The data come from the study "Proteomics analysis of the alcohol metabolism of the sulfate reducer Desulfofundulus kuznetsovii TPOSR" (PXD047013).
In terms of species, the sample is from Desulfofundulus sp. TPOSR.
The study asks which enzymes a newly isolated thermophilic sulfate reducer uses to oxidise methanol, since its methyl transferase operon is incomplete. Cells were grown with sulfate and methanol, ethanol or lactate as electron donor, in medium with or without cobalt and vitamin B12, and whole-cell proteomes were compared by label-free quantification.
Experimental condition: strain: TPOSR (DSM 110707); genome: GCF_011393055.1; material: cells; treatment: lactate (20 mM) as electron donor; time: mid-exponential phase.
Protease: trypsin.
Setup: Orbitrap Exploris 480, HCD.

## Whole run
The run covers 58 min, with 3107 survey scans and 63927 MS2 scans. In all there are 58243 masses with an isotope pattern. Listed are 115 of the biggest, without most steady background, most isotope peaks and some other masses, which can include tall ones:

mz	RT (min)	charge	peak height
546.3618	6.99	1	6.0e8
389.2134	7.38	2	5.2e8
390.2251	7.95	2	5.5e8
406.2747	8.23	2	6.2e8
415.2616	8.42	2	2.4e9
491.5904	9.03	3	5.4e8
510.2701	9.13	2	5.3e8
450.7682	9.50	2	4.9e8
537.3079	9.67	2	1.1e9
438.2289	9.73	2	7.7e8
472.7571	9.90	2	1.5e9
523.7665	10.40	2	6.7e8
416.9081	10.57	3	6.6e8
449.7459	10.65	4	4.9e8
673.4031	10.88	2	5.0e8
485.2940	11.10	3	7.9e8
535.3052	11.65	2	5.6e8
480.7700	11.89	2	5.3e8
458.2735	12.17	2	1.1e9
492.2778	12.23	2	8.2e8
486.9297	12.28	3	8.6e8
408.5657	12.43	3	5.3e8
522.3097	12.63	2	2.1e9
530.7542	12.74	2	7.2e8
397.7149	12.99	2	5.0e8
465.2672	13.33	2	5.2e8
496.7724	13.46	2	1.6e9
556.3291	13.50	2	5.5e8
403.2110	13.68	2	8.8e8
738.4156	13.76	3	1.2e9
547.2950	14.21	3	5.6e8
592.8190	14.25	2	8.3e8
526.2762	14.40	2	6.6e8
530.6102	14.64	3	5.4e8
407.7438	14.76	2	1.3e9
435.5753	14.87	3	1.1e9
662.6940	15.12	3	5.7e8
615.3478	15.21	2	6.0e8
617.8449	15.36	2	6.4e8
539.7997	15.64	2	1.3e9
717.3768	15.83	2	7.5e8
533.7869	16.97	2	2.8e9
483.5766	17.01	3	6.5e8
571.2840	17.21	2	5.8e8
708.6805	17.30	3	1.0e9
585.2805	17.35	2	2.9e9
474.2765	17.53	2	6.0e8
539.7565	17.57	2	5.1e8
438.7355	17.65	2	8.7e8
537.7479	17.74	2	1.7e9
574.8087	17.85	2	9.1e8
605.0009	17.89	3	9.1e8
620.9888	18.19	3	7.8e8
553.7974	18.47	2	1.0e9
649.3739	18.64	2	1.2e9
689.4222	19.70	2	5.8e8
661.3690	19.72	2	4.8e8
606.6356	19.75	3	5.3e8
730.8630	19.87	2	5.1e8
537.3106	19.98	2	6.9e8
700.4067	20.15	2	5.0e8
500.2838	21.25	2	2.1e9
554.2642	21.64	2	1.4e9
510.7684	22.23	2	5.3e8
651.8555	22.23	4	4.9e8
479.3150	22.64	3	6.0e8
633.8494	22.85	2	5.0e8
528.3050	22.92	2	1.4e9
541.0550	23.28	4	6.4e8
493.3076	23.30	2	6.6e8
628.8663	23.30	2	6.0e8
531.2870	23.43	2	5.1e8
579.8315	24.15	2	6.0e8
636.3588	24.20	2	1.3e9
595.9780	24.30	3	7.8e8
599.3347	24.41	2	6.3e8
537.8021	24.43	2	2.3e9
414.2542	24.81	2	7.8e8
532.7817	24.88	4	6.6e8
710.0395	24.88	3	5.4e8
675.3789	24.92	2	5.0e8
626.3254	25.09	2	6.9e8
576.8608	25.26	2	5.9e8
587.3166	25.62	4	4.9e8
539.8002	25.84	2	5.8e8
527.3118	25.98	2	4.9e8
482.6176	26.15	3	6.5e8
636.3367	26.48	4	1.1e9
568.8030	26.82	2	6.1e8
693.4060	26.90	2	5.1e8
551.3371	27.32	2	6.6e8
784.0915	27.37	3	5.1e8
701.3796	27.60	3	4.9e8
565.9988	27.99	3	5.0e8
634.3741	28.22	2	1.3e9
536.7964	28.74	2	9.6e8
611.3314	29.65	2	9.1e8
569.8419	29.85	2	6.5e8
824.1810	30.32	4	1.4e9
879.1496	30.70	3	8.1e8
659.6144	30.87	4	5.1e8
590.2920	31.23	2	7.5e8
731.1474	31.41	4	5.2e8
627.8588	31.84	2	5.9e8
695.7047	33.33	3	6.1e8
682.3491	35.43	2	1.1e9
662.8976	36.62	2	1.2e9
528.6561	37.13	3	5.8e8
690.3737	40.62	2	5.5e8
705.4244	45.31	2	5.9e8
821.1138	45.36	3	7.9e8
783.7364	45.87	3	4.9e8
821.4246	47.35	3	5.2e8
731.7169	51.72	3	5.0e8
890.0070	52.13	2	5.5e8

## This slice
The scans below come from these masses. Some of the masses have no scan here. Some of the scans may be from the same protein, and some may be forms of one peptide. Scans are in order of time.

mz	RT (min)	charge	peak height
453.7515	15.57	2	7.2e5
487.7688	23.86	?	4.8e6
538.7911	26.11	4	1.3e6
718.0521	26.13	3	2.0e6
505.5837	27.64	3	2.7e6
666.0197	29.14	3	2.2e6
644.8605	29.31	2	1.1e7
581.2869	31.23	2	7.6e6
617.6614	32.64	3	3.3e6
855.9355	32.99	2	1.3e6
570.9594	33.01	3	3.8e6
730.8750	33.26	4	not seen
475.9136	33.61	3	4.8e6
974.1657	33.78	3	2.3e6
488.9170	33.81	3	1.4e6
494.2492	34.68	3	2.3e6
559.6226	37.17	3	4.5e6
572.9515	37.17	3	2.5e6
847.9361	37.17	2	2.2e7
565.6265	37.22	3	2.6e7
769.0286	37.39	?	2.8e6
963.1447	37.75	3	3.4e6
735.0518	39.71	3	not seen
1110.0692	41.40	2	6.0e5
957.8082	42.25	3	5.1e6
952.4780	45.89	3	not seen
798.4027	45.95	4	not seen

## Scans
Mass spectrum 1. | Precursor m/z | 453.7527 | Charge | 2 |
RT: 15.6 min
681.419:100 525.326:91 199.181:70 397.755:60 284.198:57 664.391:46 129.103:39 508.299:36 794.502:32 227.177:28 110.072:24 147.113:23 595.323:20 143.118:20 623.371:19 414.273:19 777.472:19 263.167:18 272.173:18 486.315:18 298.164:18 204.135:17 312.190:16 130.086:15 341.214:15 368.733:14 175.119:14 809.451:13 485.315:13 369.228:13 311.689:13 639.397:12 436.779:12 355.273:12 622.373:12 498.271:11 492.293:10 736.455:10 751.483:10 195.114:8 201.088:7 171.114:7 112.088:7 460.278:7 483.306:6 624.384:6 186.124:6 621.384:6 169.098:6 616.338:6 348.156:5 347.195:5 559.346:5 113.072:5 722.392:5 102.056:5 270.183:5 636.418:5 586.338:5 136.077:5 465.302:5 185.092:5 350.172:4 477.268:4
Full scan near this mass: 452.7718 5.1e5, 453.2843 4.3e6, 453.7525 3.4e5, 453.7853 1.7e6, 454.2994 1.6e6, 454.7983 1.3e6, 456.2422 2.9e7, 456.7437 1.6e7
What it could be:
  PSYVIAEK (0.90)
Assigned peaks:
m/z 102.056: immonium E
m/z 129.103: y1-H2O
m/z 130.086: y1-NH3
m/z 136.077: immonium Y
m/z 147.113: y1
m/z 185.092: b2
m/z 347.195: y3
m/z 348.156: b3
m/z 460.278: y4
m/z 559.346: y5
m/z 809.451: y7
Further peaks fit a co-eluting peptide: ILGVPRPR (2+), giving y1 175.119, b2 227.177, y2 272.173, b3 284.198, y4 525.326, b6 636.418, y6 681.419, y7 794.502

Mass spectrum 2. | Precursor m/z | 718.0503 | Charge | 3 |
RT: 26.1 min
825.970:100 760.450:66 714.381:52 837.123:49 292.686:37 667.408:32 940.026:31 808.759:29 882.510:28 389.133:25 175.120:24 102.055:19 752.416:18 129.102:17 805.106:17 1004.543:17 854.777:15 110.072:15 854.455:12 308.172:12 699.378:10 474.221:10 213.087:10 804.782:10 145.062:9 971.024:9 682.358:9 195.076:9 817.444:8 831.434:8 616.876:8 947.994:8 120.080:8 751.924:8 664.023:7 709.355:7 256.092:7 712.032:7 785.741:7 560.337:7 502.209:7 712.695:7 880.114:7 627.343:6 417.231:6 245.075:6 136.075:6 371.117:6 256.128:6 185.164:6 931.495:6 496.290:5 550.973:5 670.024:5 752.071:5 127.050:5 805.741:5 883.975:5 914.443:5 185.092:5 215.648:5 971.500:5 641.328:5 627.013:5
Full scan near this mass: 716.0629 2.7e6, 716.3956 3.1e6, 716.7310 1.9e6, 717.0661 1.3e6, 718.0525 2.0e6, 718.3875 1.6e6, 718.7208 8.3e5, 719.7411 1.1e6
What it could be:
  GSEDIMWTIKFRNGTIKR (0.99)
Assigned peaks:
m/z 102.055: immonium E
m/z 120.080: immonium F
m/z 127.050: b2-H2O
m/z 145.062: b2
m/z 175.120: y1
m/z 245.075: int(ED)
m/z 256.092: b3-H2O
m/z 371.117: b4-H2O
m/z 389.133: b4
m/z 474.221: a5
m/z 496.290: y8++
m/z 502.209: b5
m/z 560.337: y9++
m/z 616.876: y10++
m/z 667.408: y11++
m/z 712.032: p-H2O+++
m/z 751.924: y12-NH3++
m/z 760.450: y12++
m/z 817.444: y13-NH3++
m/z 825.970: y13++
m/z 882.510: y14++
m/z 931.495: y15-NH3++
m/z 940.026: y15++
m/z 1004.543: y16++

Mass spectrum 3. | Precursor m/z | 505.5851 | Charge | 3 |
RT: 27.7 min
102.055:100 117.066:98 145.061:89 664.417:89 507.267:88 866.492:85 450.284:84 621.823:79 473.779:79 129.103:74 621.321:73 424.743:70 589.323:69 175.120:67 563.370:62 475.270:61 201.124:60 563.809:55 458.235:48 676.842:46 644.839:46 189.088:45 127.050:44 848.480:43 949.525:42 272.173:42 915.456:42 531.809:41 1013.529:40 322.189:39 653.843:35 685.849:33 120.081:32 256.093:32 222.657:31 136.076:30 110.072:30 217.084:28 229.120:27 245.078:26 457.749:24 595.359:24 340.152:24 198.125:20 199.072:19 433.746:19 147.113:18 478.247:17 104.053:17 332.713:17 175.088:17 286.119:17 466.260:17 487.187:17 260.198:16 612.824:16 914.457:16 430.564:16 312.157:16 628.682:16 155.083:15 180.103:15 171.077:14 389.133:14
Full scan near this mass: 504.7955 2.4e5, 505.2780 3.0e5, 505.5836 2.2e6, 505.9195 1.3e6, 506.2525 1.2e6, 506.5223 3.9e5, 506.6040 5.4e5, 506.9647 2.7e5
Relative to scan 2, this peptide measures about 637.40 Da lighter. The peaks in common include scan 2's b2, b4 and y1. Shifted by that mass, divided by the ion's charge: scan 2's y13++ to 507.267 (y7++ here), y14++ to 563.809 (y8++ here), y15++ to 621.321 (y9++ here), y16++ to 685.849 (y10++ here).
What it could be:
  GSEDIM(ox)W(ox)TIKFR (0.90)
Assigned peaks:
m/z 102.055: immonium E
m/z 104.053: immonium M
m/z 117.066: a2
m/z 120.081: immonium F
m/z 127.050: b2-H2O
m/z 145.061: b2
m/z 175.120: y1
m/z 189.088: int(SE-CO)
m/z 199.072: int(SE-H2O)
m/z 201.124: int(DI-CO)
m/z 217.084: int(SE)
m/z 229.120: int(DI)
m/z 245.078: int(ED)
m/z 256.093: b3-H2O
m/z 322.189: y2
m/z 332.713: y5++
m/z 389.133: b4
m/z 424.743: y6-H2O++
m/z 433.746: y6++
m/z 450.284: y3
m/z 475.270: y7-CH4SO++
m/z 507.267: y7++
m/z 531.809: y8-CH4SO++
m/z 563.370: y4
m/z 563.809: y8++
m/z 589.323: y9-CH4SO++
m/z 621.321: y9++
m/z 621.823: y9++ isotope
m/z 653.843: y10-CH4SO++
m/z 664.417: y5
m/z 676.842: y10-H2O++
m/z 685.849: y10++
m/z 848.480: y6-H2O
m/z 866.492: y6
m/z 949.525: y7-CH4SO
m/z 1013.529: y7

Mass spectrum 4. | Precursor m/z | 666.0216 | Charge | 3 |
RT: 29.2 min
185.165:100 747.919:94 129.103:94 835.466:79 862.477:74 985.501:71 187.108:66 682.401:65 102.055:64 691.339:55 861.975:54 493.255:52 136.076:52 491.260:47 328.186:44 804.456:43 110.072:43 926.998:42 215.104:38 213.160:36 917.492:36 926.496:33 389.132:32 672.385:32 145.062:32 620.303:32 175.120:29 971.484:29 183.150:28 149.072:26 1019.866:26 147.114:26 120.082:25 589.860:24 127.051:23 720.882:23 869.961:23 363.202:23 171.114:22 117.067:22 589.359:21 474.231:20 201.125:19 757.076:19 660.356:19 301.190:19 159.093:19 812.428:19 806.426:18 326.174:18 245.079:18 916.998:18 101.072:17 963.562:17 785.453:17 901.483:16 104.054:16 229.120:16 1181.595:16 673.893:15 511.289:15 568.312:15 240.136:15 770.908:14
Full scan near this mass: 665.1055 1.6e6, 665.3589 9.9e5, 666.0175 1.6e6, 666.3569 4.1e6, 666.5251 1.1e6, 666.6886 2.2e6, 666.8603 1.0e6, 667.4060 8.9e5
Against scan 2, the neutral mass is about 156.09 Da lighter. Shared peaks include scan 2's b2 and b4. Shifted by that mass, divided by the ion's charge: scan 2's y11++ to 589.359 (y10++ here), y12++ to 682.401 (y11++ here), y13++ to 747.919 (y12++ here), y14++ to 804.456 (y13++ here), y15++ to 861.975 (y14++ here).
What it could be:
  GSEDIMWTIKFRNGTIK (0.99)
Assigned peaks:
m/z 102.055: immonium E
m/z 104.054: immonium M
m/z 117.067: a2
m/z 120.082: immonium F
m/z 127.051: b2-H2O
m/z 129.103: y1-H2O
m/z 145.062: b2
m/z 147.114: y1
m/z 159.093: immonium W
m/z 201.125: y4-NH3++
m/z 389.132: b4
m/z 589.359: y10++
m/z 589.860: y10++ isotope
m/z 673.893: y11-NH3++
m/z 682.401: y11++
m/z 747.919: y12++
m/z 804.456: y13++
m/z 861.975: y14++
m/z 862.477: y14++ isotope
m/z 917.492: y15-H2O++
m/z 926.496: y15++
m/z 926.998: y15++ isotope

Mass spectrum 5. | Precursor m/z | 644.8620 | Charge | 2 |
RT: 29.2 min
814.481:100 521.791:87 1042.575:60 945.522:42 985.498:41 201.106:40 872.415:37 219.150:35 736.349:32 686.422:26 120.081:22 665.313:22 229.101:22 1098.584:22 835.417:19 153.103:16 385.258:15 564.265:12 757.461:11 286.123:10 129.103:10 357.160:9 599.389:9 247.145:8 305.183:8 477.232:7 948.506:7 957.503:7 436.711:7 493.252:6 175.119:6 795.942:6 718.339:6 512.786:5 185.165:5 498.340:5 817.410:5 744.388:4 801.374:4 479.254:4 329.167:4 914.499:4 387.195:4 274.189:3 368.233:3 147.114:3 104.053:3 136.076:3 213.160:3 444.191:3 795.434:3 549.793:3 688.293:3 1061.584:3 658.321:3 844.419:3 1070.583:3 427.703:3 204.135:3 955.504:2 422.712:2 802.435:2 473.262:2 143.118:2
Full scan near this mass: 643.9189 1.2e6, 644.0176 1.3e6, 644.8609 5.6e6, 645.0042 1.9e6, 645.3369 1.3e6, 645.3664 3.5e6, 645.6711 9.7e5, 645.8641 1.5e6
What it could be:
  FVPMGASTIPLR (0.99)
Assigned peaks:
m/z 104.053: immonium M
m/z 120.081: immonium F
m/z 175.119: y1
m/z 201.106: int(PM-CO)
m/z 219.150: a2
m/z 229.101: int(PM)
m/z 247.145: b2
m/z 286.123: int(PMG)
m/z 357.160: int(PMGA)
m/z 368.233: y3-NH3
m/z 385.258: y3
m/z 444.191: int(PMGAS)
m/z 473.262: y9++
m/z 498.340: y4
m/z 512.786: y10-H2O++
m/z 521.791: y10++
m/z 599.389: y5
m/z 686.422: y6
m/z 757.461: y7
m/z 814.481: y8
m/z 945.522: y9
m/z 1042.575: y10

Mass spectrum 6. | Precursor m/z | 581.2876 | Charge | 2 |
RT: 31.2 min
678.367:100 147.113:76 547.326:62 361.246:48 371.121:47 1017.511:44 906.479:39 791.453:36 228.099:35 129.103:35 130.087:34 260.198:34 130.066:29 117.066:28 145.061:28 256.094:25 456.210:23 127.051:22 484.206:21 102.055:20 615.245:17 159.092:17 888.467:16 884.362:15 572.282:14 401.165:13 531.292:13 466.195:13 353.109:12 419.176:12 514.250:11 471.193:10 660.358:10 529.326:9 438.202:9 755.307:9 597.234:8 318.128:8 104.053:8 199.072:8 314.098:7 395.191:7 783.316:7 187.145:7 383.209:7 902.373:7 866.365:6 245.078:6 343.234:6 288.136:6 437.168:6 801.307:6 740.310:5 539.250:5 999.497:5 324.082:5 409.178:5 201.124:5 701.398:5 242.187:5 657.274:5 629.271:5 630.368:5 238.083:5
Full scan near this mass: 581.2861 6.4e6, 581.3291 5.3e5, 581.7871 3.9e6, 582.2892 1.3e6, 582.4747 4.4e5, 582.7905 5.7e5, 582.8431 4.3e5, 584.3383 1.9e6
What it could be:
  GSE(-h2o)DIMWTIK (0.75)
  GSED(-h2o)IMWTIK (0.10)
  none of these (0.15)
The doubt is over which residue is modified.
Assigned peaks (top candidate):
m/z 104.053: immonium M
m/z 117.066: a2
m/z 127.051: b2-H2O
m/z 129.103: y1-H2O
m/z 130.087: y1-NH3
m/z 145.061: b2
m/z 147.113: y1
m/z 159.092: immonium W
m/z 199.072: int(SE(-h2o))
m/z 228.099: a3
m/z 238.083: b3-H2O
m/z 242.187: y2-H2O
m/z 256.094: b3
m/z 260.198: y2
m/z 288.136: int(WT)
m/z 314.098: int(SE(-h2o)D)
m/z 318.128: int(MW)
m/z 343.234: y3-H2O
m/z 353.109: b4-H2O
m/z 361.246: y3
m/z 371.121: b4
m/z 401.165: int(MWT-H2O)
m/z 419.176: int(MWT)
m/z 456.210: a5
m/z 466.195: b5-H2O
m/z 471.193: int(E(-h2o)DIM)
m/z 484.206: b5
m/z 547.326: y4
m/z 572.282: p-H2O++
m/z 597.234: b6-H2O
m/z 615.245: b6
m/z 660.358: y5-H2O
m/z 678.367: y5
m/z 783.316: b7-H2O
m/z 791.453: y6
m/z 884.362: b8-H2O
m/z 888.467: y7-H2O
m/z 902.373: b8
m/z 906.479: y7
m/z 999.497: y8-H2O
m/z 1017.511: y8

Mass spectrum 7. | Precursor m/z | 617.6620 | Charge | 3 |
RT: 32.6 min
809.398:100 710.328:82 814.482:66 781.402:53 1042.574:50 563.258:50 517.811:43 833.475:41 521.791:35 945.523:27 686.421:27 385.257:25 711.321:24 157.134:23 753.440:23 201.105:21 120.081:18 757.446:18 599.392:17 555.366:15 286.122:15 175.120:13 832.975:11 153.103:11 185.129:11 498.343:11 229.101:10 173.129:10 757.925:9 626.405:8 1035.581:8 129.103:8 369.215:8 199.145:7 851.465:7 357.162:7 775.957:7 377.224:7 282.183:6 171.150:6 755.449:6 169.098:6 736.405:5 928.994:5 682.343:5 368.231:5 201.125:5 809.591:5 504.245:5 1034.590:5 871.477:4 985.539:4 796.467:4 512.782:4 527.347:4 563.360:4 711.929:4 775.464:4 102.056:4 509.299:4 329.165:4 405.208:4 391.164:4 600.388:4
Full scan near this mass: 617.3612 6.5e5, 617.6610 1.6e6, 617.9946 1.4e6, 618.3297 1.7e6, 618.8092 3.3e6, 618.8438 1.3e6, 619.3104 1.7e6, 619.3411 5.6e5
Against scan 5, this peptide measures about 562.25 Da heavier. The peaks in common include scan 5's y3, y4, y5, y6, y8, y9, y10 and y10++. Shifted by that mass: that scan's b2 to 809.398 (b7 here).
What it could be:
  RGYADFVPMGASTIPLR (0.99)
Assigned peaks:
m/z 120.081: immonium F
m/z 175.120: y1
m/z 201.105: int(PM-CO)
m/z 229.101: int(PM)
m/z 286.122: int(PMG)
m/z 357.162: int(PMGA)
m/z 368.231: y3-NH3
m/z 385.257: y3
m/z 498.343: y4
m/z 512.782: y10-H2O++
m/z 521.791: y10++
m/z 563.258: b5
m/z 599.392: y5
m/z 686.421: y6
m/z 710.328: b6
m/z 781.402: a7
m/z 796.467: y8-H2O
m/z 809.398: b7
m/z 814.482: y8
m/z 945.523: y9
m/z 1042.574: y10

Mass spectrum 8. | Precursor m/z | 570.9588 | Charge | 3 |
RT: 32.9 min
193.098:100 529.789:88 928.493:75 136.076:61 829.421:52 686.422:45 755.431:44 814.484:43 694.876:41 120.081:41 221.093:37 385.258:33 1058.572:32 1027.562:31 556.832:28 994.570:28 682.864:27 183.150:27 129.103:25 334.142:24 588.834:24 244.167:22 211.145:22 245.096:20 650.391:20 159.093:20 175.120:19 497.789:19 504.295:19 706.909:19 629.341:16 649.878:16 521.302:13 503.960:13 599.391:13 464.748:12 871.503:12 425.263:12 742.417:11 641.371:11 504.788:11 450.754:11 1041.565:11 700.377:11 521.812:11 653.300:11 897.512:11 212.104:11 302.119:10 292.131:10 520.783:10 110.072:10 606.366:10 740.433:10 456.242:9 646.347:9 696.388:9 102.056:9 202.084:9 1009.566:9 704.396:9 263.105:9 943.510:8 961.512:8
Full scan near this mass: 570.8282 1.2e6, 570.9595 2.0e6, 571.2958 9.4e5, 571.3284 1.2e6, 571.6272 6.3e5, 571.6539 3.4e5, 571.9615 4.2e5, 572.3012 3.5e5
Relative to scan 7, this peptide measures about 140.11 Da lighter. Recurring here: that scan's y1, y3, y5, y6 and y8.
What it could be:
  GYADFVPM(ox)GASTIPLR (0.99)
Assigned peaks:
m/z 120.081: immonium F
m/z 136.076: immonium Y
m/z 175.120: y1
m/z 193.098: a2
m/z 221.093: b2
m/z 292.131: b3
m/z 302.119: int(PM(ox)G)
m/z 334.142: int(ADF)
m/z 385.258: y3
m/z 497.789: y10-CH4SO++
m/z 520.783: y10-H2O++
m/z 529.789: y10++
m/z 599.391: y5
m/z 653.300: b6
m/z 686.422: y6
m/z 740.433: y7-NH3
m/z 814.484: y8
m/z 943.510: y9-H2O
m/z 961.512: y9
m/z 994.570: y10-CH4SO
m/z 1058.572: y10

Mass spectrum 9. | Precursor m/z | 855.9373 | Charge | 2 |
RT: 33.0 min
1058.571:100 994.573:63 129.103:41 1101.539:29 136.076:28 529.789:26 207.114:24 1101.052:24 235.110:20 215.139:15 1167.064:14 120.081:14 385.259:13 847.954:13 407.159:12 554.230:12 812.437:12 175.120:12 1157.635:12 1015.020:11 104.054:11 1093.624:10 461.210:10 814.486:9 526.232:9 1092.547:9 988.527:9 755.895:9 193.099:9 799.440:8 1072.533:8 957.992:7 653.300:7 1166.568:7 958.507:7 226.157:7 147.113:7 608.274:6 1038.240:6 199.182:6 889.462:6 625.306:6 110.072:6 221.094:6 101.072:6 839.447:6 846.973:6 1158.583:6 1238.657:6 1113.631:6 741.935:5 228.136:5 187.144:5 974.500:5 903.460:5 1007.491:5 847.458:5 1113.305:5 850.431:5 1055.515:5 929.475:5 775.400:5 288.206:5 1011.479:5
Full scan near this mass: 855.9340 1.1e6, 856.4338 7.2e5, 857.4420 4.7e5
Same neutral mass as scan 8, in a different charge state and at about the same time. Shared peaks include scan 8's b2, b6, y1, y3, y8, y10 and y10++.
What it could be:
  GYADFVPM(ox)GASTIPLR (0.99)
Assigned peaks:
m/z 104.054: immonium M
m/z 120.081: immonium F
m/z 136.076: immonium Y
m/z 175.120: y1
m/z 193.099: a2
m/z 221.094: b2
m/z 288.206: y2
m/z 385.259: y3
m/z 407.159: b4
m/z 526.232: a5
m/z 529.789: y10++
m/z 554.230: b5
m/z 625.306: a6
m/z 653.300: b6
m/z 814.486: y8
m/z 994.573: y10-CH4SO
m/z 1058.571: y10
m/z 1157.635: y11

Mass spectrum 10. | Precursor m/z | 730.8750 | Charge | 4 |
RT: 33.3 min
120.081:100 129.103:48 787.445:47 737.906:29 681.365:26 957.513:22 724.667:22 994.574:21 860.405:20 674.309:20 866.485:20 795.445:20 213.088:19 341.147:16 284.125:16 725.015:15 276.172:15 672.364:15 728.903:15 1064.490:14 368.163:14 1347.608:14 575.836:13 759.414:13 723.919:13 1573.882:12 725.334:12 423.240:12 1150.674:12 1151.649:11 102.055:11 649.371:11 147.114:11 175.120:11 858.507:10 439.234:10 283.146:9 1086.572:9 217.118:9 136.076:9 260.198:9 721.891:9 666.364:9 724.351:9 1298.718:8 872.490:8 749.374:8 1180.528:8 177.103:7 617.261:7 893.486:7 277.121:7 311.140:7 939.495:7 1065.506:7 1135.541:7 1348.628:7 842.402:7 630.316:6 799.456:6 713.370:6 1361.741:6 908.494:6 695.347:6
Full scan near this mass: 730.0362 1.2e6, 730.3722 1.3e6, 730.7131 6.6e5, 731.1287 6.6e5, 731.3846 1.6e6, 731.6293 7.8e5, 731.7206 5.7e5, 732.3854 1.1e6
What it could be:
  FKFPIRTTPEGSIVPDAGFE(-h2o)TGTDDLK (0.25)
  none of these (0.75)
Assigned peaks:
m/z 102.055: immonium E
m/z 120.081: immonium F
m/z 129.103: y1-H2O
m/z 147.114: y1
m/z 213.088: int(PD)
m/z 260.198: y2
m/z 276.172: b2
m/z 284.125: int(PEG)
m/z 341.147: int(PDAG)
m/z 423.240: b3
m/z 617.261: y12-NH3++
m/z 630.316: y6-H2O
m/z 672.364: b12-H2O++
m/z 674.309: y13++
m/z 681.365: b12++
m/z 728.903: b13-H2O++
m/z 737.906: b13++
m/z 749.374: y7
m/z 787.445: b14++
m/z 842.402: y8-H2O
m/z 860.405: y8
m/z 893.486: b16++
m/z 957.513: b18++
m/z 1064.490: y10
m/z 1086.572: b20++
m/z 1135.541: y11
m/z 1347.608: y13
m/z 1361.741: b12
m/z 1573.882: b14

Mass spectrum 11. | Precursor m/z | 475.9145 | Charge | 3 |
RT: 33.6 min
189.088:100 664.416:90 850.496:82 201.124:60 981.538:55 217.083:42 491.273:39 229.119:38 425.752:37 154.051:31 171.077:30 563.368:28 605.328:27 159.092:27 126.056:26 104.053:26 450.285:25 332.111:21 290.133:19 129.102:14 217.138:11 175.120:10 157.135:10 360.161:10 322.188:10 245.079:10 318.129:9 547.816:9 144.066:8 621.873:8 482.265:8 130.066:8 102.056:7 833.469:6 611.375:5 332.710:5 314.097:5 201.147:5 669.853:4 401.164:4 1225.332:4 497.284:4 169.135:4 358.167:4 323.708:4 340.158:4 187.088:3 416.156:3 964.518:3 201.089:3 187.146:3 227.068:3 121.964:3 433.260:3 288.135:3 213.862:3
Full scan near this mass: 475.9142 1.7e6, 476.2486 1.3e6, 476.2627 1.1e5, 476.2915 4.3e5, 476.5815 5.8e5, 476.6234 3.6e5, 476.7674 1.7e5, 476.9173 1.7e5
Compared with scan 3, the neutral mass is about 89.01 Da lighter. Shared peaks include that scan's y1, y2, y3, y4, y5 and y5++.
What it could be:
  SEDIMWTIKFR (0.99)
Assigned peaks:
m/z 102.056: immonium E
m/z 104.053: immonium M
m/z 159.092: immonium W
m/z 175.120: y1
m/z 189.088: a2
m/z 201.124: int(DI-CO)
m/z 217.083: b2
m/z 227.068: int(ED-H2O)
m/z 229.119: int(DI)
m/z 245.079: int(ED)
m/z 288.135: int(WT)
m/z 290.133: int(MW-CO)
m/z 314.097: b3-H2O
m/z 318.129: int(MW)
m/z 322.188: y2
m/z 323.708: y5-H2O++
m/z 332.111: b3
m/z 332.710: y5++
m/z 360.161: int(DIM)
m/z 425.752: y6++
m/z 433.260: y3-NH3
m/z 450.285: y3
m/z 482.265: y7-H2O++
m/z 491.273: y7++
m/z 547.816: y8++
m/z 563.368: y4
m/z 605.328: y9++
m/z 664.416: y5
m/z 669.853: y10++
m/z 833.469: y6-NH3
m/z 850.496: y6
m/z 964.518: y7-NH3
m/z 981.538: y7

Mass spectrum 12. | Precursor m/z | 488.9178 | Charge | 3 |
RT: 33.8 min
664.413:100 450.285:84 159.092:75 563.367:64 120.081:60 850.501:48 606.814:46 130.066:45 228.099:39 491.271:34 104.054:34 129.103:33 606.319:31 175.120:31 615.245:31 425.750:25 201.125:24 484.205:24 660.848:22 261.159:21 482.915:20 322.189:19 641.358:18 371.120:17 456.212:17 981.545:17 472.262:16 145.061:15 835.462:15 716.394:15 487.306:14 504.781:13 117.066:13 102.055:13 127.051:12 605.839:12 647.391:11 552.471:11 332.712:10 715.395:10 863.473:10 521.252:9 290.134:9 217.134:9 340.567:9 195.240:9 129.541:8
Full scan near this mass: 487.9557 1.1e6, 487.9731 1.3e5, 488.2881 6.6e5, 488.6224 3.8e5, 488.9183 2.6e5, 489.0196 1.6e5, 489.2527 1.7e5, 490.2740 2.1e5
Against scan 11, this peptide measures about 39.01 Da heavier. Shared peaks include that scan's y3, y4, y5, y5++, y6, y6++, y7 and y7++. Shifted by that mass: that scan's b3 to 371.120 (b4 here).
What it could be:
  GSED(-h2o)IMWTIKFR (0.55)
  GSE(-h2o)DIMWTIKFR (0.30)
  none of these (0.15)
The doubt is over which residue is modified.
Assigned peaks (top candidate):
m/z 102.055: immonium E
m/z 104.054: immonium M
m/z 117.066: a2
m/z 120.081: immonium F
m/z 127.051: b2-H2O
m/z 145.061: b2
m/z 159.092: immonium W
m/z 175.120: y1
m/z 217.134: y3-NH3++
m/z 322.189: y2
m/z 332.712: y5++
m/z 371.120: b4
m/z 425.750: y6++
m/z 450.285: y3
m/z 456.212: a5
m/z 482.915: p-H2O+++
m/z 484.205: b5
m/z 491.271: y7++
m/z 563.367: y4
m/z 615.245: b6
m/z 647.391: y5-NH3
m/z 660.848: y10++
m/z 664.413: y5
m/z 850.501: y6
m/z 981.545: y7

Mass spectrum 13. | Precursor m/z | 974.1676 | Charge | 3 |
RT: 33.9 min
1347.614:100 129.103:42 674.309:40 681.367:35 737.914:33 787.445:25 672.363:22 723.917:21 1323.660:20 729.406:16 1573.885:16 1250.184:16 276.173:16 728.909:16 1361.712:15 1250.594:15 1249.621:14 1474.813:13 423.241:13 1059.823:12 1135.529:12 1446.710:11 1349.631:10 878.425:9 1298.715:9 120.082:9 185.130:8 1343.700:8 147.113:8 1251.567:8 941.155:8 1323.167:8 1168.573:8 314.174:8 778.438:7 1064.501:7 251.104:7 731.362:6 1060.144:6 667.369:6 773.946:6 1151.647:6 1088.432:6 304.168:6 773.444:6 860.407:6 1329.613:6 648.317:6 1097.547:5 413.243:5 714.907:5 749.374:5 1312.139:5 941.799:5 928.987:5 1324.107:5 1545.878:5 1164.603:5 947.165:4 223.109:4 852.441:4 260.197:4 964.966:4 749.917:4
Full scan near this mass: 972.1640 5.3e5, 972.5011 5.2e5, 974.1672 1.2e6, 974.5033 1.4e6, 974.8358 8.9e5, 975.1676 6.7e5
What it could be: unidentified

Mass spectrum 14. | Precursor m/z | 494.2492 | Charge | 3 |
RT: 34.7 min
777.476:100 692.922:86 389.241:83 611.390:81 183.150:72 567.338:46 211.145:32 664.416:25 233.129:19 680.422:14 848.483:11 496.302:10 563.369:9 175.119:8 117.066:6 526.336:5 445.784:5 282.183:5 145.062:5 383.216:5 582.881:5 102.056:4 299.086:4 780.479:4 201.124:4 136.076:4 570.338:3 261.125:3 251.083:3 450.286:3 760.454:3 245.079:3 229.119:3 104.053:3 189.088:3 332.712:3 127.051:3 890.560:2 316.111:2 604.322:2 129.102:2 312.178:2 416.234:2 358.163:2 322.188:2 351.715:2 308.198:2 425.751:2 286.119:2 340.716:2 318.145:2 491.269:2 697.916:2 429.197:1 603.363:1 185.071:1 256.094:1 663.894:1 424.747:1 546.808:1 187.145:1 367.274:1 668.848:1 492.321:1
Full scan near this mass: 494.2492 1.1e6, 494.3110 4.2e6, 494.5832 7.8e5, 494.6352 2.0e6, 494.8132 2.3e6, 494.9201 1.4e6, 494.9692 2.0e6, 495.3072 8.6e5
What it could be:
  GSED(-h2o)IM(ox)WTIKFR (0.25)
  none of these (0.75)
Assigned peaks:
m/z 102.056: immonium E
m/z 104.053: immonium M
m/z 117.066: a2
m/z 127.051: b2-H2O
m/z 145.062: b2
m/z 175.119: y1
m/z 256.094: b3-H2O
m/z 282.183: y4++
m/z 322.188: y2
m/z 332.712: y5++
m/z 425.751: y6++
m/z 450.286: y3
m/z 546.808: y8-H2O++
m/z 563.369: y4
m/z 604.322: y9++
m/z 664.416: y5
m/z 668.848: y10++

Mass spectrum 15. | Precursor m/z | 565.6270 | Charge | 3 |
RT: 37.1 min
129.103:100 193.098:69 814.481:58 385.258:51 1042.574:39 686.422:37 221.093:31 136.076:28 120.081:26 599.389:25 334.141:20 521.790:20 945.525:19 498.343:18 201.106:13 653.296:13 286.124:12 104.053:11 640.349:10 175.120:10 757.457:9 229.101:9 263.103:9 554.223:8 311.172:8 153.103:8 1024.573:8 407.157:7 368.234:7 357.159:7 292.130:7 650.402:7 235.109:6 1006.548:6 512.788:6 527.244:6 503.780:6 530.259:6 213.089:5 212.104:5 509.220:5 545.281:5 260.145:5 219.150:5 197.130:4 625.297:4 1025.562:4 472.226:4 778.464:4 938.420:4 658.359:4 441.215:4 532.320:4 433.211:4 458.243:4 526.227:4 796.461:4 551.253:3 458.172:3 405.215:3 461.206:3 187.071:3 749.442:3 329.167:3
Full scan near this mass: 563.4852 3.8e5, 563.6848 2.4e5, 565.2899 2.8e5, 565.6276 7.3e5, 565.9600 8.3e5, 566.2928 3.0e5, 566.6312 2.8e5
Relative to scan 8, the neutral mass is about 16.00 Da lighter. Recurring here: that scan's b2, b3, b6, y1, y3, y5, y6 and y8. Moved by the same mass, divided by the ion's charge: that scan's y9 to 945.525, y10 to 1042.574, y10++ to 521.790.
What it could be:
  GYADFVPMGASTIPLR (0.99)
Assigned peaks:
m/z 104.053: immonium M
m/z 120.081: immonium F
m/z 136.076: immonium Y
m/z 175.120: y1
m/z 187.071: int(AD)
m/z 193.098: a2
m/z 197.130: int(VP)
m/z 201.106: int(PM-CO)
m/z 221.093: b2
m/z 229.101: int(PM)
m/z 235.109: int(YA)
m/z 263.103: int(DF)
m/z 286.124: int(PMG)
m/z 292.130: b3
m/z 334.141: int(ADF)
m/z 357.159: int(PMGA)
m/z 368.234: y3-NH3
m/z 385.258: y3
m/z 407.157: b4
m/z 433.211: int(ADFV)
m/z 498.343: y4
m/z 512.788: y10-H2O++
m/z 521.790: y10++
m/z 554.223: b5
m/z 599.389: y5
m/z 625.297: a6
m/z 653.296: b6
m/z 686.422: y6
m/z 757.457: y7
m/z 814.481: y8
m/z 938.420: b9
m/z 945.525: y9
m/z 1024.573: y10-H2O
m/z 1042.574: y10

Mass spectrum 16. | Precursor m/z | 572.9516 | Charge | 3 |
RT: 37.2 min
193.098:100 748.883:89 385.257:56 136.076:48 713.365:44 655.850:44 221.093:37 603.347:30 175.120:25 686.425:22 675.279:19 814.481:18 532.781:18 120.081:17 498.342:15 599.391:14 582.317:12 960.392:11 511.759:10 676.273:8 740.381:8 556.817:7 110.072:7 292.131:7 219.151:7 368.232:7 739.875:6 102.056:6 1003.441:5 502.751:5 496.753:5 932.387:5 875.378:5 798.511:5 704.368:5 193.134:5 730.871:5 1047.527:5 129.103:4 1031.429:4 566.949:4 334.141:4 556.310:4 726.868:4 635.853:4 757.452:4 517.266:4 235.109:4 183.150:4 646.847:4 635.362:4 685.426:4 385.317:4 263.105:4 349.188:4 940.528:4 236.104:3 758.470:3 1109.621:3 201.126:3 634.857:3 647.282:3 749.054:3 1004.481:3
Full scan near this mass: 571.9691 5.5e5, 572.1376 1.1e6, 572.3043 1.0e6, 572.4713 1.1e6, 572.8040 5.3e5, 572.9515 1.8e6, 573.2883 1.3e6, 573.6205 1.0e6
What it could be: no reliable match

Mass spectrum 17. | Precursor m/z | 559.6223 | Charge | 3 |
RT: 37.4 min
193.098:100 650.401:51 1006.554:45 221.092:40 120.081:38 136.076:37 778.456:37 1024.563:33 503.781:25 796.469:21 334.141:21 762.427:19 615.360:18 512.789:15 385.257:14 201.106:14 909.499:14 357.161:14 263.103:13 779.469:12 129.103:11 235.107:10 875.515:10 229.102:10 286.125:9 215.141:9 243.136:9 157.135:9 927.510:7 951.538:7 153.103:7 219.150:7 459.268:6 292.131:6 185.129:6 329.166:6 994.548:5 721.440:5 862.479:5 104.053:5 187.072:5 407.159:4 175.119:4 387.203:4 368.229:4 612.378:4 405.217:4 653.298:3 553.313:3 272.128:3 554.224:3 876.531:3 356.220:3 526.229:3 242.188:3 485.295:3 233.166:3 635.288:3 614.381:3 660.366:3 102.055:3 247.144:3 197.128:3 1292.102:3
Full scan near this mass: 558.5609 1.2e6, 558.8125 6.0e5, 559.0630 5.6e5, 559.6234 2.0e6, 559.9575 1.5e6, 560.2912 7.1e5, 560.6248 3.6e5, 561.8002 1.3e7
What it could be:
  GYADFVPMGAST(-h2o)IPLR (0.45)
  GYADFVPMGAS(-h2o)TIPLR (0.40)
The doubt is over which residue is modified.
Assigned peaks (top candidate):
m/z 104.053: immonium M
m/z 120.081: immonium F
m/z 136.076: immonium Y
m/z 175.119: y1
m/z 187.072: int(AD)
m/z 193.098: a2
m/z 197.128: int(VP)
m/z 201.106: int(PM-CO)
m/z 219.150: int(FV-CO)
m/z 221.092: b2
m/z 229.102: int(PM)
m/z 235.107: int(YA)
m/z 247.144: int(FV)
m/z 263.103: int(DF)
m/z 286.125: int(PMG)
m/z 292.131: b3
m/z 334.141: int(ADF)
m/z 357.161: int(PMGA)
m/z 368.229: y3-NH3
m/z 385.257: y3
m/z 407.159: b4
m/z 503.781: y10-H2O++
m/z 512.789: y10++
m/z 526.229: a5
m/z 553.313: y11-H2O++
m/z 554.224: b5
m/z 635.288: b6-H2O
m/z 650.401: y6-H2O
m/z 653.298: b6
m/z 721.440: y7-H2O
m/z 778.456: y8-H2O
m/z 796.469: y8
m/z 909.499: y9-H2O
m/z 927.510: y9
m/z 1006.554: y10-H2O
m/z 1024.563: y10

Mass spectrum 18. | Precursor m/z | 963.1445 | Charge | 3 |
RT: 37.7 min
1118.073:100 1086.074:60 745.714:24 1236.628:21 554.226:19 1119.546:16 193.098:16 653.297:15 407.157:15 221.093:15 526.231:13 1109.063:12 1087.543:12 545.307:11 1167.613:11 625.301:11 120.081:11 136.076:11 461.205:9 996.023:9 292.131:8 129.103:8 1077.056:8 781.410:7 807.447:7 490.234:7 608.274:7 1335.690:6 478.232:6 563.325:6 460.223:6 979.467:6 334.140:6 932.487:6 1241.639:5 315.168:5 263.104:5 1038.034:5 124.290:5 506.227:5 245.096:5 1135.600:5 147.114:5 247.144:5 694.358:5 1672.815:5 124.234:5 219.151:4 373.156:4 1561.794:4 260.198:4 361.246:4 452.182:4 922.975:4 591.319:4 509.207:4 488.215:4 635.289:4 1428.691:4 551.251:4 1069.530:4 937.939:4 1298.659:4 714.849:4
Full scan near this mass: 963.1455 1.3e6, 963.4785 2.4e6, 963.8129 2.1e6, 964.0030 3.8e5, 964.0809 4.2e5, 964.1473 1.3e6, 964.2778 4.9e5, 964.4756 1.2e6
Relative to scan 9, the neutral mass is about 1176.55 Da heavier. The peaks in common include that scan's b2, b4, b5 and b6. Shifted by that mass, divided by the ion's charge: that scan's y3 to 1561.794 (y13 here), y10++ to 1118.073 (y20++ here).
What it could be:
  GYADFVPM(ox)GASTIPLRGSEDIM(ox)WTIK (0.80)
  GYADFVPM(ox)GASTIPLRGSEDIMW(ox)TIK (0.20)
The doubt is over which residue is modified.
Assigned peaks (top candidate):
m/z 120.081: immonium F
m/z 129.103: y1-H2O
m/z 136.076: immonium Y
m/z 147.114: y1
m/z 193.098: a2
m/z 219.151: int(FV-CO)
m/z 221.093: b2
m/z 245.096: int(PM(ox))
m/z 247.144: int(FV)
m/z 260.198: y2
m/z 263.104: int(DF)
m/z 292.131: b3
m/z 334.140: int(ADF)
m/z 361.246: y3
m/z 373.156: int(PM(ox)GA)
m/z 407.157: b4
m/z 526.231: a5
m/z 554.226: b5
m/z 625.301: a6
m/z 635.289: b6-H2O
m/z 653.297: b6
m/z 694.358: y5
m/z 781.410: y13++
m/z 807.447: y6
m/z 922.975: y16-H2O++
m/z 996.023: y18++
m/z 1069.530: y19++
m/z 1086.074: y20-CH4SO++
m/z 1109.063: y20-H2O++
m/z 1118.073: y20++
m/z 1135.600: y21-CH4SO++
m/z 1167.613: y21++
m/z 1298.659: y23++
m/z 1561.794: y13

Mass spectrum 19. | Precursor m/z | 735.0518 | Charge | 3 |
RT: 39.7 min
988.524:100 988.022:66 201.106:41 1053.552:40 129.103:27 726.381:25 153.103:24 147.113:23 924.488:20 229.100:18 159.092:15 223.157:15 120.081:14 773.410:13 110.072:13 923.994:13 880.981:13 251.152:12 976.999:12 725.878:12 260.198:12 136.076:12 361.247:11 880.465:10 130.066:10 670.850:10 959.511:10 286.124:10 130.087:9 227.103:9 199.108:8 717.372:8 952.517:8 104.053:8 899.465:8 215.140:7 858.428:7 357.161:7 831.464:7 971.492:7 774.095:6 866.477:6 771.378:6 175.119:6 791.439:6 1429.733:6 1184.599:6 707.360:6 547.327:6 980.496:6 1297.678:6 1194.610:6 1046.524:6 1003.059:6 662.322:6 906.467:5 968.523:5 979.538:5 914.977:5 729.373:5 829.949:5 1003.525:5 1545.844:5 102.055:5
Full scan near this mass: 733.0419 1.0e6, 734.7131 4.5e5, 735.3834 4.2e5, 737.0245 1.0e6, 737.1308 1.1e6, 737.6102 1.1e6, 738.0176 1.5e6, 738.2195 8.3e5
What it could be:
  PMGASTIPLRGSEDIMWTIK (0.99)
Assigned peaks:
m/z 102.055: immonium E
m/z 104.053: immonium M
m/z 129.103: y1-H2O
m/z 130.087: y1-NH3
m/z 147.113: y1
m/z 159.092: immonium W
m/z 201.106: a2
m/z 215.140: int(TI)
m/z 229.100: b2
m/z 260.198: y2
m/z 286.124: b3
m/z 357.161: b4
m/z 361.247: y3
m/z 547.327: y4
m/z 729.373: p-NH3+++
m/z 773.410: y13++
m/z 791.439: y6
m/z 829.949: y14++
m/z 880.465: y15++
m/z 906.467: y7
m/z 914.977: y16-H2O++
m/z 923.994: y16++
m/z 924.488: y16++ isotope
m/z 959.511: y17++
m/z 988.022: y18++
m/z 988.524: y18++ isotope
m/z 1053.552: y19++
m/z 1297.678: b13

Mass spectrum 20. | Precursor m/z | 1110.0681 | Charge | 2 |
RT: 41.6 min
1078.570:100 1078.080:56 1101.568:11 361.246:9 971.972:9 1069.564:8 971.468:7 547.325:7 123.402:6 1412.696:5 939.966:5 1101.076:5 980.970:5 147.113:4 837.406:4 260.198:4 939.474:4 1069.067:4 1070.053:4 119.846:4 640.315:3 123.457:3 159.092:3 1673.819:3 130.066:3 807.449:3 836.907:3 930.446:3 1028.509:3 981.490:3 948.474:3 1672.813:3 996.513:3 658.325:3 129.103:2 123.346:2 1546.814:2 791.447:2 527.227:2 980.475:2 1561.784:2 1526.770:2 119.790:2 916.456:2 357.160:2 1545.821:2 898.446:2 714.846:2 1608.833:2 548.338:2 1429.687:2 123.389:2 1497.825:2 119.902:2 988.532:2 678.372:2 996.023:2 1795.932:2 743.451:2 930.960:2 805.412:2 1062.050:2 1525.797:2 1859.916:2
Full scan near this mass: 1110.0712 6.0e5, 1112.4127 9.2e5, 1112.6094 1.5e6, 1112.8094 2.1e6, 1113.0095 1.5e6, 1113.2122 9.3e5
Compared with scan 19, the neutral mass is about 15.99 Da heavier. The peaks in common include scan 19's b4, y1, y2, y3 and y4. Shifted by that mass, divided by the ion's charge: that scan's y18++ to 996.023.
What it could be:
  PMGASTIPLRGSEDIM(ox)WTIK (0.85)
  none of these (0.15)
Assigned peaks:
m/z 129.103: y1-H2O
m/z 147.113: y1
m/z 159.092: immonium W
m/z 260.198: y2
m/z 357.160: b4
m/z 361.246: y3
m/z 527.227: b6-H2O
m/z 547.325: y4
m/z 640.315: b7-H2O
m/z 658.325: b7
m/z 743.451: y6-CH4SO
m/z 807.449: y6
m/z 836.907: b16++
m/z 837.406: b16++ isotope
m/z 971.468: b18-H2O++
m/z 971.972: b18-NH3++
m/z 980.475: b18++
m/z 980.970: b18++ isotope
m/z 996.023: y18++
m/z 1028.509: b19-NH3++
m/z 1101.076: p-H2O++
m/z 1101.568: p-NH3++
m/z 1412.696: b14
m/z 1672.813: b16
m/z 1673.819: b16 isotope

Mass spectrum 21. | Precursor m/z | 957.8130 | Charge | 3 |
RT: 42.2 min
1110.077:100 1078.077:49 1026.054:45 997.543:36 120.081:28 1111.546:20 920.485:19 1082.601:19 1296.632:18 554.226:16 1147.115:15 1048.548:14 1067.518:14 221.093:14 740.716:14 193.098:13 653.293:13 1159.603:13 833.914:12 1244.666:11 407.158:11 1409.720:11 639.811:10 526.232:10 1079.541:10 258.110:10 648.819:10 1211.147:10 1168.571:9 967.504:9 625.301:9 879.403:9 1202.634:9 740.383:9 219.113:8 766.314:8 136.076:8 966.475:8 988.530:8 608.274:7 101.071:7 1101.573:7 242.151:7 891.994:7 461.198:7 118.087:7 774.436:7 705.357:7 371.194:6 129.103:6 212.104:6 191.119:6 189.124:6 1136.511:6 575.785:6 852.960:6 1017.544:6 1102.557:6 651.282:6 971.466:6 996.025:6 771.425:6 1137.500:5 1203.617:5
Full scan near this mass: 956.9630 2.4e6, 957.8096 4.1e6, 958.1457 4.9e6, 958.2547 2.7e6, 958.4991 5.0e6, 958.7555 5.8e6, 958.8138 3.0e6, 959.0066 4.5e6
Compared with scan 9, the neutral mass is about 1160.56 Da heavier. Shared peaks include scan 9's b2, b4, b5 and b6. Moved by the same mass, divided by the ion's charge: scan 9's y10++ to 1110.077 (y20++ here).
What it could be:
  GYADFVPMGASTIPLRGSEDIM(ox)WTIK (0.60)
  none of these (0.40)
Assigned peaks:
m/z 120.081: immonium F
m/z 129.103: y1-H2O
m/z 136.076: immonium Y
m/z 193.098: a2
m/z 221.093: b2
m/z 407.158: b4
m/z 526.232: a5
m/z 554.226: b5
m/z 625.301: a6
m/z 653.293: b6
m/z 966.475: b19-H2O++
m/z 967.504: y17++
m/z 996.025: y18++
m/z 1110.077: y20++
m/z 1159.603: y21++

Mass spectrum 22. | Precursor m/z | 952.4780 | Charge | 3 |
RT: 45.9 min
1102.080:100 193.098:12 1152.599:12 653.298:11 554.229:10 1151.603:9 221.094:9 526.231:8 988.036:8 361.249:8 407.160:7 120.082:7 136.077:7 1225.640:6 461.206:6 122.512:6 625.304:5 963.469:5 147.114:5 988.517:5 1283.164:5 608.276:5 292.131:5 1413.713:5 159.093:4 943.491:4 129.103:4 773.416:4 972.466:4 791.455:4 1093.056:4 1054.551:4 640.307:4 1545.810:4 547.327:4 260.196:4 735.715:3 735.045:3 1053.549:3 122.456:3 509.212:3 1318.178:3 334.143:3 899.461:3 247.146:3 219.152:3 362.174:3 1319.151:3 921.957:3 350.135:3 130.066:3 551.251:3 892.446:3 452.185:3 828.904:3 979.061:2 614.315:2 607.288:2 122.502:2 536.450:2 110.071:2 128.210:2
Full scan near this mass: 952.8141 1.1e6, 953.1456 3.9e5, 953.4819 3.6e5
Compared with scan 19, the neutral mass is about 652.28 Da heavier. Shared peaks include scan 19's y1, y2, y3, y4, y6, y13++, y18++ and y19++.
What it could be:
  GYADFVPMGASTIPLRGSEDIMWTIK (0.99)
Assigned peaks:
m/z 120.082: immonium F
m/z 129.103: y1-H2O
m/z 136.077: immonium Y
m/z 147.114: y1
m/z 159.093: immonium W
m/z 193.098: a2
m/z 219.152: int(FV-CO)
m/z 221.094: b2
m/z 247.146: int(FV)
m/z 260.196: y2
m/z 292.131: b3
m/z 334.143: int(ADF)
m/z 350.135: int(YAD)
m/z 361.249: y3
m/z 362.174: int(DFV)
m/z 407.160: b4
m/z 526.231: a5
m/z 547.327: y4
m/z 554.229: b5
m/z 625.304: a6
m/z 653.298: b6
m/z 773.416: y13++
m/z 791.455: y6
m/z 988.036: y18++
m/z 1053.549: y19++
m/z 1102.080: y20++
m/z 1151.603: y21++
m/z 1318.178: y24++
m/z 1545.810: y13

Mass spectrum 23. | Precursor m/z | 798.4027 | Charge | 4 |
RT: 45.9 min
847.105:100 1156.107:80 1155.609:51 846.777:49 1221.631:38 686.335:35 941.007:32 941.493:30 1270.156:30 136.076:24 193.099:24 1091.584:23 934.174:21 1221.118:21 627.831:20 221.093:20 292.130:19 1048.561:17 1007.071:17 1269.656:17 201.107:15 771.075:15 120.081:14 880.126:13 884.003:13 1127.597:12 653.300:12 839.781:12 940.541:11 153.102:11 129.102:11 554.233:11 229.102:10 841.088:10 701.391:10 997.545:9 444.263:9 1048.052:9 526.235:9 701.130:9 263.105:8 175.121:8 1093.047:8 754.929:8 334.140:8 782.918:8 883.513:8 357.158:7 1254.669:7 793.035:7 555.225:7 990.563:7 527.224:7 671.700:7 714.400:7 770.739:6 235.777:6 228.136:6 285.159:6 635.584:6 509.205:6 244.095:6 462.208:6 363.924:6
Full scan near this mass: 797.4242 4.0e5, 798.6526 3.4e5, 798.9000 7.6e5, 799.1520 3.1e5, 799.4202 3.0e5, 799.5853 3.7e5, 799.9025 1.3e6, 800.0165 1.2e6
What it could be:
  GYADFVPMGASTIPLRGSEDIM(ox)W(ox)TIKFR (0.35)
  none of these (0.65)
Assigned peaks:
m/z 120.081: immonium F
m/z 136.076: immonium Y
m/z 175.121: y1
m/z 193.099: a2
m/z 221.093: b2
m/z 292.130: b3
m/z 334.140: int(ADF)
m/z 526.235: a5
m/z 554.233: b5
m/z 653.300: b6
m/z 770.739: y20+++
m/z 771.075: y20+++ isotope
m/z 846.777: y22+++
m/z 847.105: y22+++ isotope
m/z 941.007: y15++
m/z 997.545: y16++
m/z 1048.052: y17++
m/z 1048.561: y17++ isotope
m/z 1091.584: y18++
m/z 1155.609: y20++
m/z 1156.107: y20++ isotope
m/z 1221.118: y21++
m/z 1269.656: y22++
m/z 1270.156: y22++ isotope

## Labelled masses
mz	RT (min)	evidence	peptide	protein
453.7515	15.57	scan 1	PSYVIAEK	Dissimilatory adenylylsulfate reductase beta subunit (A0A1M6L4Y0)
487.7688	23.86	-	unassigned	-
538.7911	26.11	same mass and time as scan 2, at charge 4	GSEDIMWTIKFRNGTIKR	Dissimilatory adenylylsulfate reductase beta subunit (A0A1M6L4Y0)
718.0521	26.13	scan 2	GSEDIMWTIKFRNGTIKR	Dissimilatory adenylylsulfate reductase beta subunit (A0A1M6L4Y0)
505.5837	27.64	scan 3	GSEDIM(ox)W(ox)TIKFR	Dissimilatory adenylylsulfate reductase beta subunit (A0A1M6L4Y0)
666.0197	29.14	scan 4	GSEDIMWTIKFRNGTIK	Dissimilatory adenylylsulfate reductase beta subunit (A0A1M6L4Y0)
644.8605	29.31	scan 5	FVPMGASTIPLR	Dissimilatory adenylylsulfate reductase beta subunit (A0A1M6L4Y0)
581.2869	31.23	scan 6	GSE(-h2o)DIMWTIK (site uncertain)	Dissimilatory adenylylsulfate reductase beta subunit (A0A1M6L4Y0)
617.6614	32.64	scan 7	RGYADFVPMGASTIPLR	Dissimilatory adenylylsulfate reductase beta subunit (A0A1M6L4Y0)
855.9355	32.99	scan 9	GYADFVPM(ox)GASTIPLR	Dissimilatory adenylylsulfate reductase beta subunit (A0A1M6L4Y0)
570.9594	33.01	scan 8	GYADFVPM(ox)GASTIPLR	Dissimilatory adenylylsulfate reductase beta subunit (A0A1M6L4Y0)
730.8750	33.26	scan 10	FKFPIRTTPEGSIVPDAGFE(-h2o)TGTDDLK (only a guess)	Dissimilatory adenylylsulfate reductase beta subunit (A0A1M6L4Y0), if the peptide is right
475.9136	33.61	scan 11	SEDIMWTIKFR	Dissimilatory adenylylsulfate reductase beta subunit (A0A1M6L4Y0)
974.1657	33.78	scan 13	unassigned	-
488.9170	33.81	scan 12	GSED(-h2o)IMWTIKFR (site uncertain)	Dissimilatory adenylylsulfate reductase beta subunit (A0A1M6L4Y0)
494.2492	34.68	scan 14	GSED(-h2o)IM(ox)WTIKFR (only a guess)	Dissimilatory adenylylsulfate reductase beta subunit (A0A1M6L4Y0), if the peptide is right
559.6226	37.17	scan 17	GYADFVPMGAST(-h2o)IPLR (site uncertain)	Dissimilatory adenylylsulfate reductase beta subunit (A0A1M6L4Y0)
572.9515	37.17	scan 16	unassigned	-
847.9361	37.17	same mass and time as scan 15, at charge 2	GYADFVPMGASTIPLR	Dissimilatory adenylylsulfate reductase beta subunit (A0A1M6L4Y0)
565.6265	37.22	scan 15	GYADFVPMGASTIPLR	Dissimilatory adenylylsulfate reductase beta subunit (A0A1M6L4Y0)
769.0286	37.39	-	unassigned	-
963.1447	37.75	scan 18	GYADFVPM(ox)GASTIPLRGSEDIM(ox)WTIK (site uncertain)	Dissimilatory adenylylsulfate reductase beta subunit (A0A1M6L4Y0)
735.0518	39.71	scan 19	PMGASTIPLRGSEDIMWTIK	Dissimilatory adenylylsulfate reductase beta subunit (A0A1M6L4Y0)
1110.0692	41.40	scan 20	PMGASTIPLRGSEDIM(ox)WTIK	Dissimilatory adenylylsulfate reductase beta subunit (A0A1M6L4Y0)
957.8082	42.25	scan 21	GYADFVPMGASTIPLRGSEDIM(ox)WTIK (uncertain)	Dissimilatory adenylylsulfate reductase beta subunit (A0A1M6L4Y0), if the peptide is right
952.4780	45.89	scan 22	GYADFVPMGASTIPLRGSEDIMWTIK	Dissimilatory adenylylsulfate reductase beta subunit (A0A1M6L4Y0)
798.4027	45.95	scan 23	GYADFVPMGASTIPLRGSEDIM(ox)W(ox)TIKFR (only a guess)	Dissimilatory adenylylsulfate reductase beta subunit (A0A1M6L4Y0), if the peptide is right

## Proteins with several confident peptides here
- Scans 1, 2, 3, 4, 5, 6, 7, 8, 9, 11, 12, 15, 17, 18, 19, 20 and 22: 11 peptides of Dissimilatory adenylylsulfate reductase beta subunit (SAMN02745219_03057, A0A1M6L4Y0, Desulfofundulus thermosubterraneus). These scans cover residues 2-9 and 65-99 of its 146 residues. Scans 10, 14, 21 and 23 may belong here too.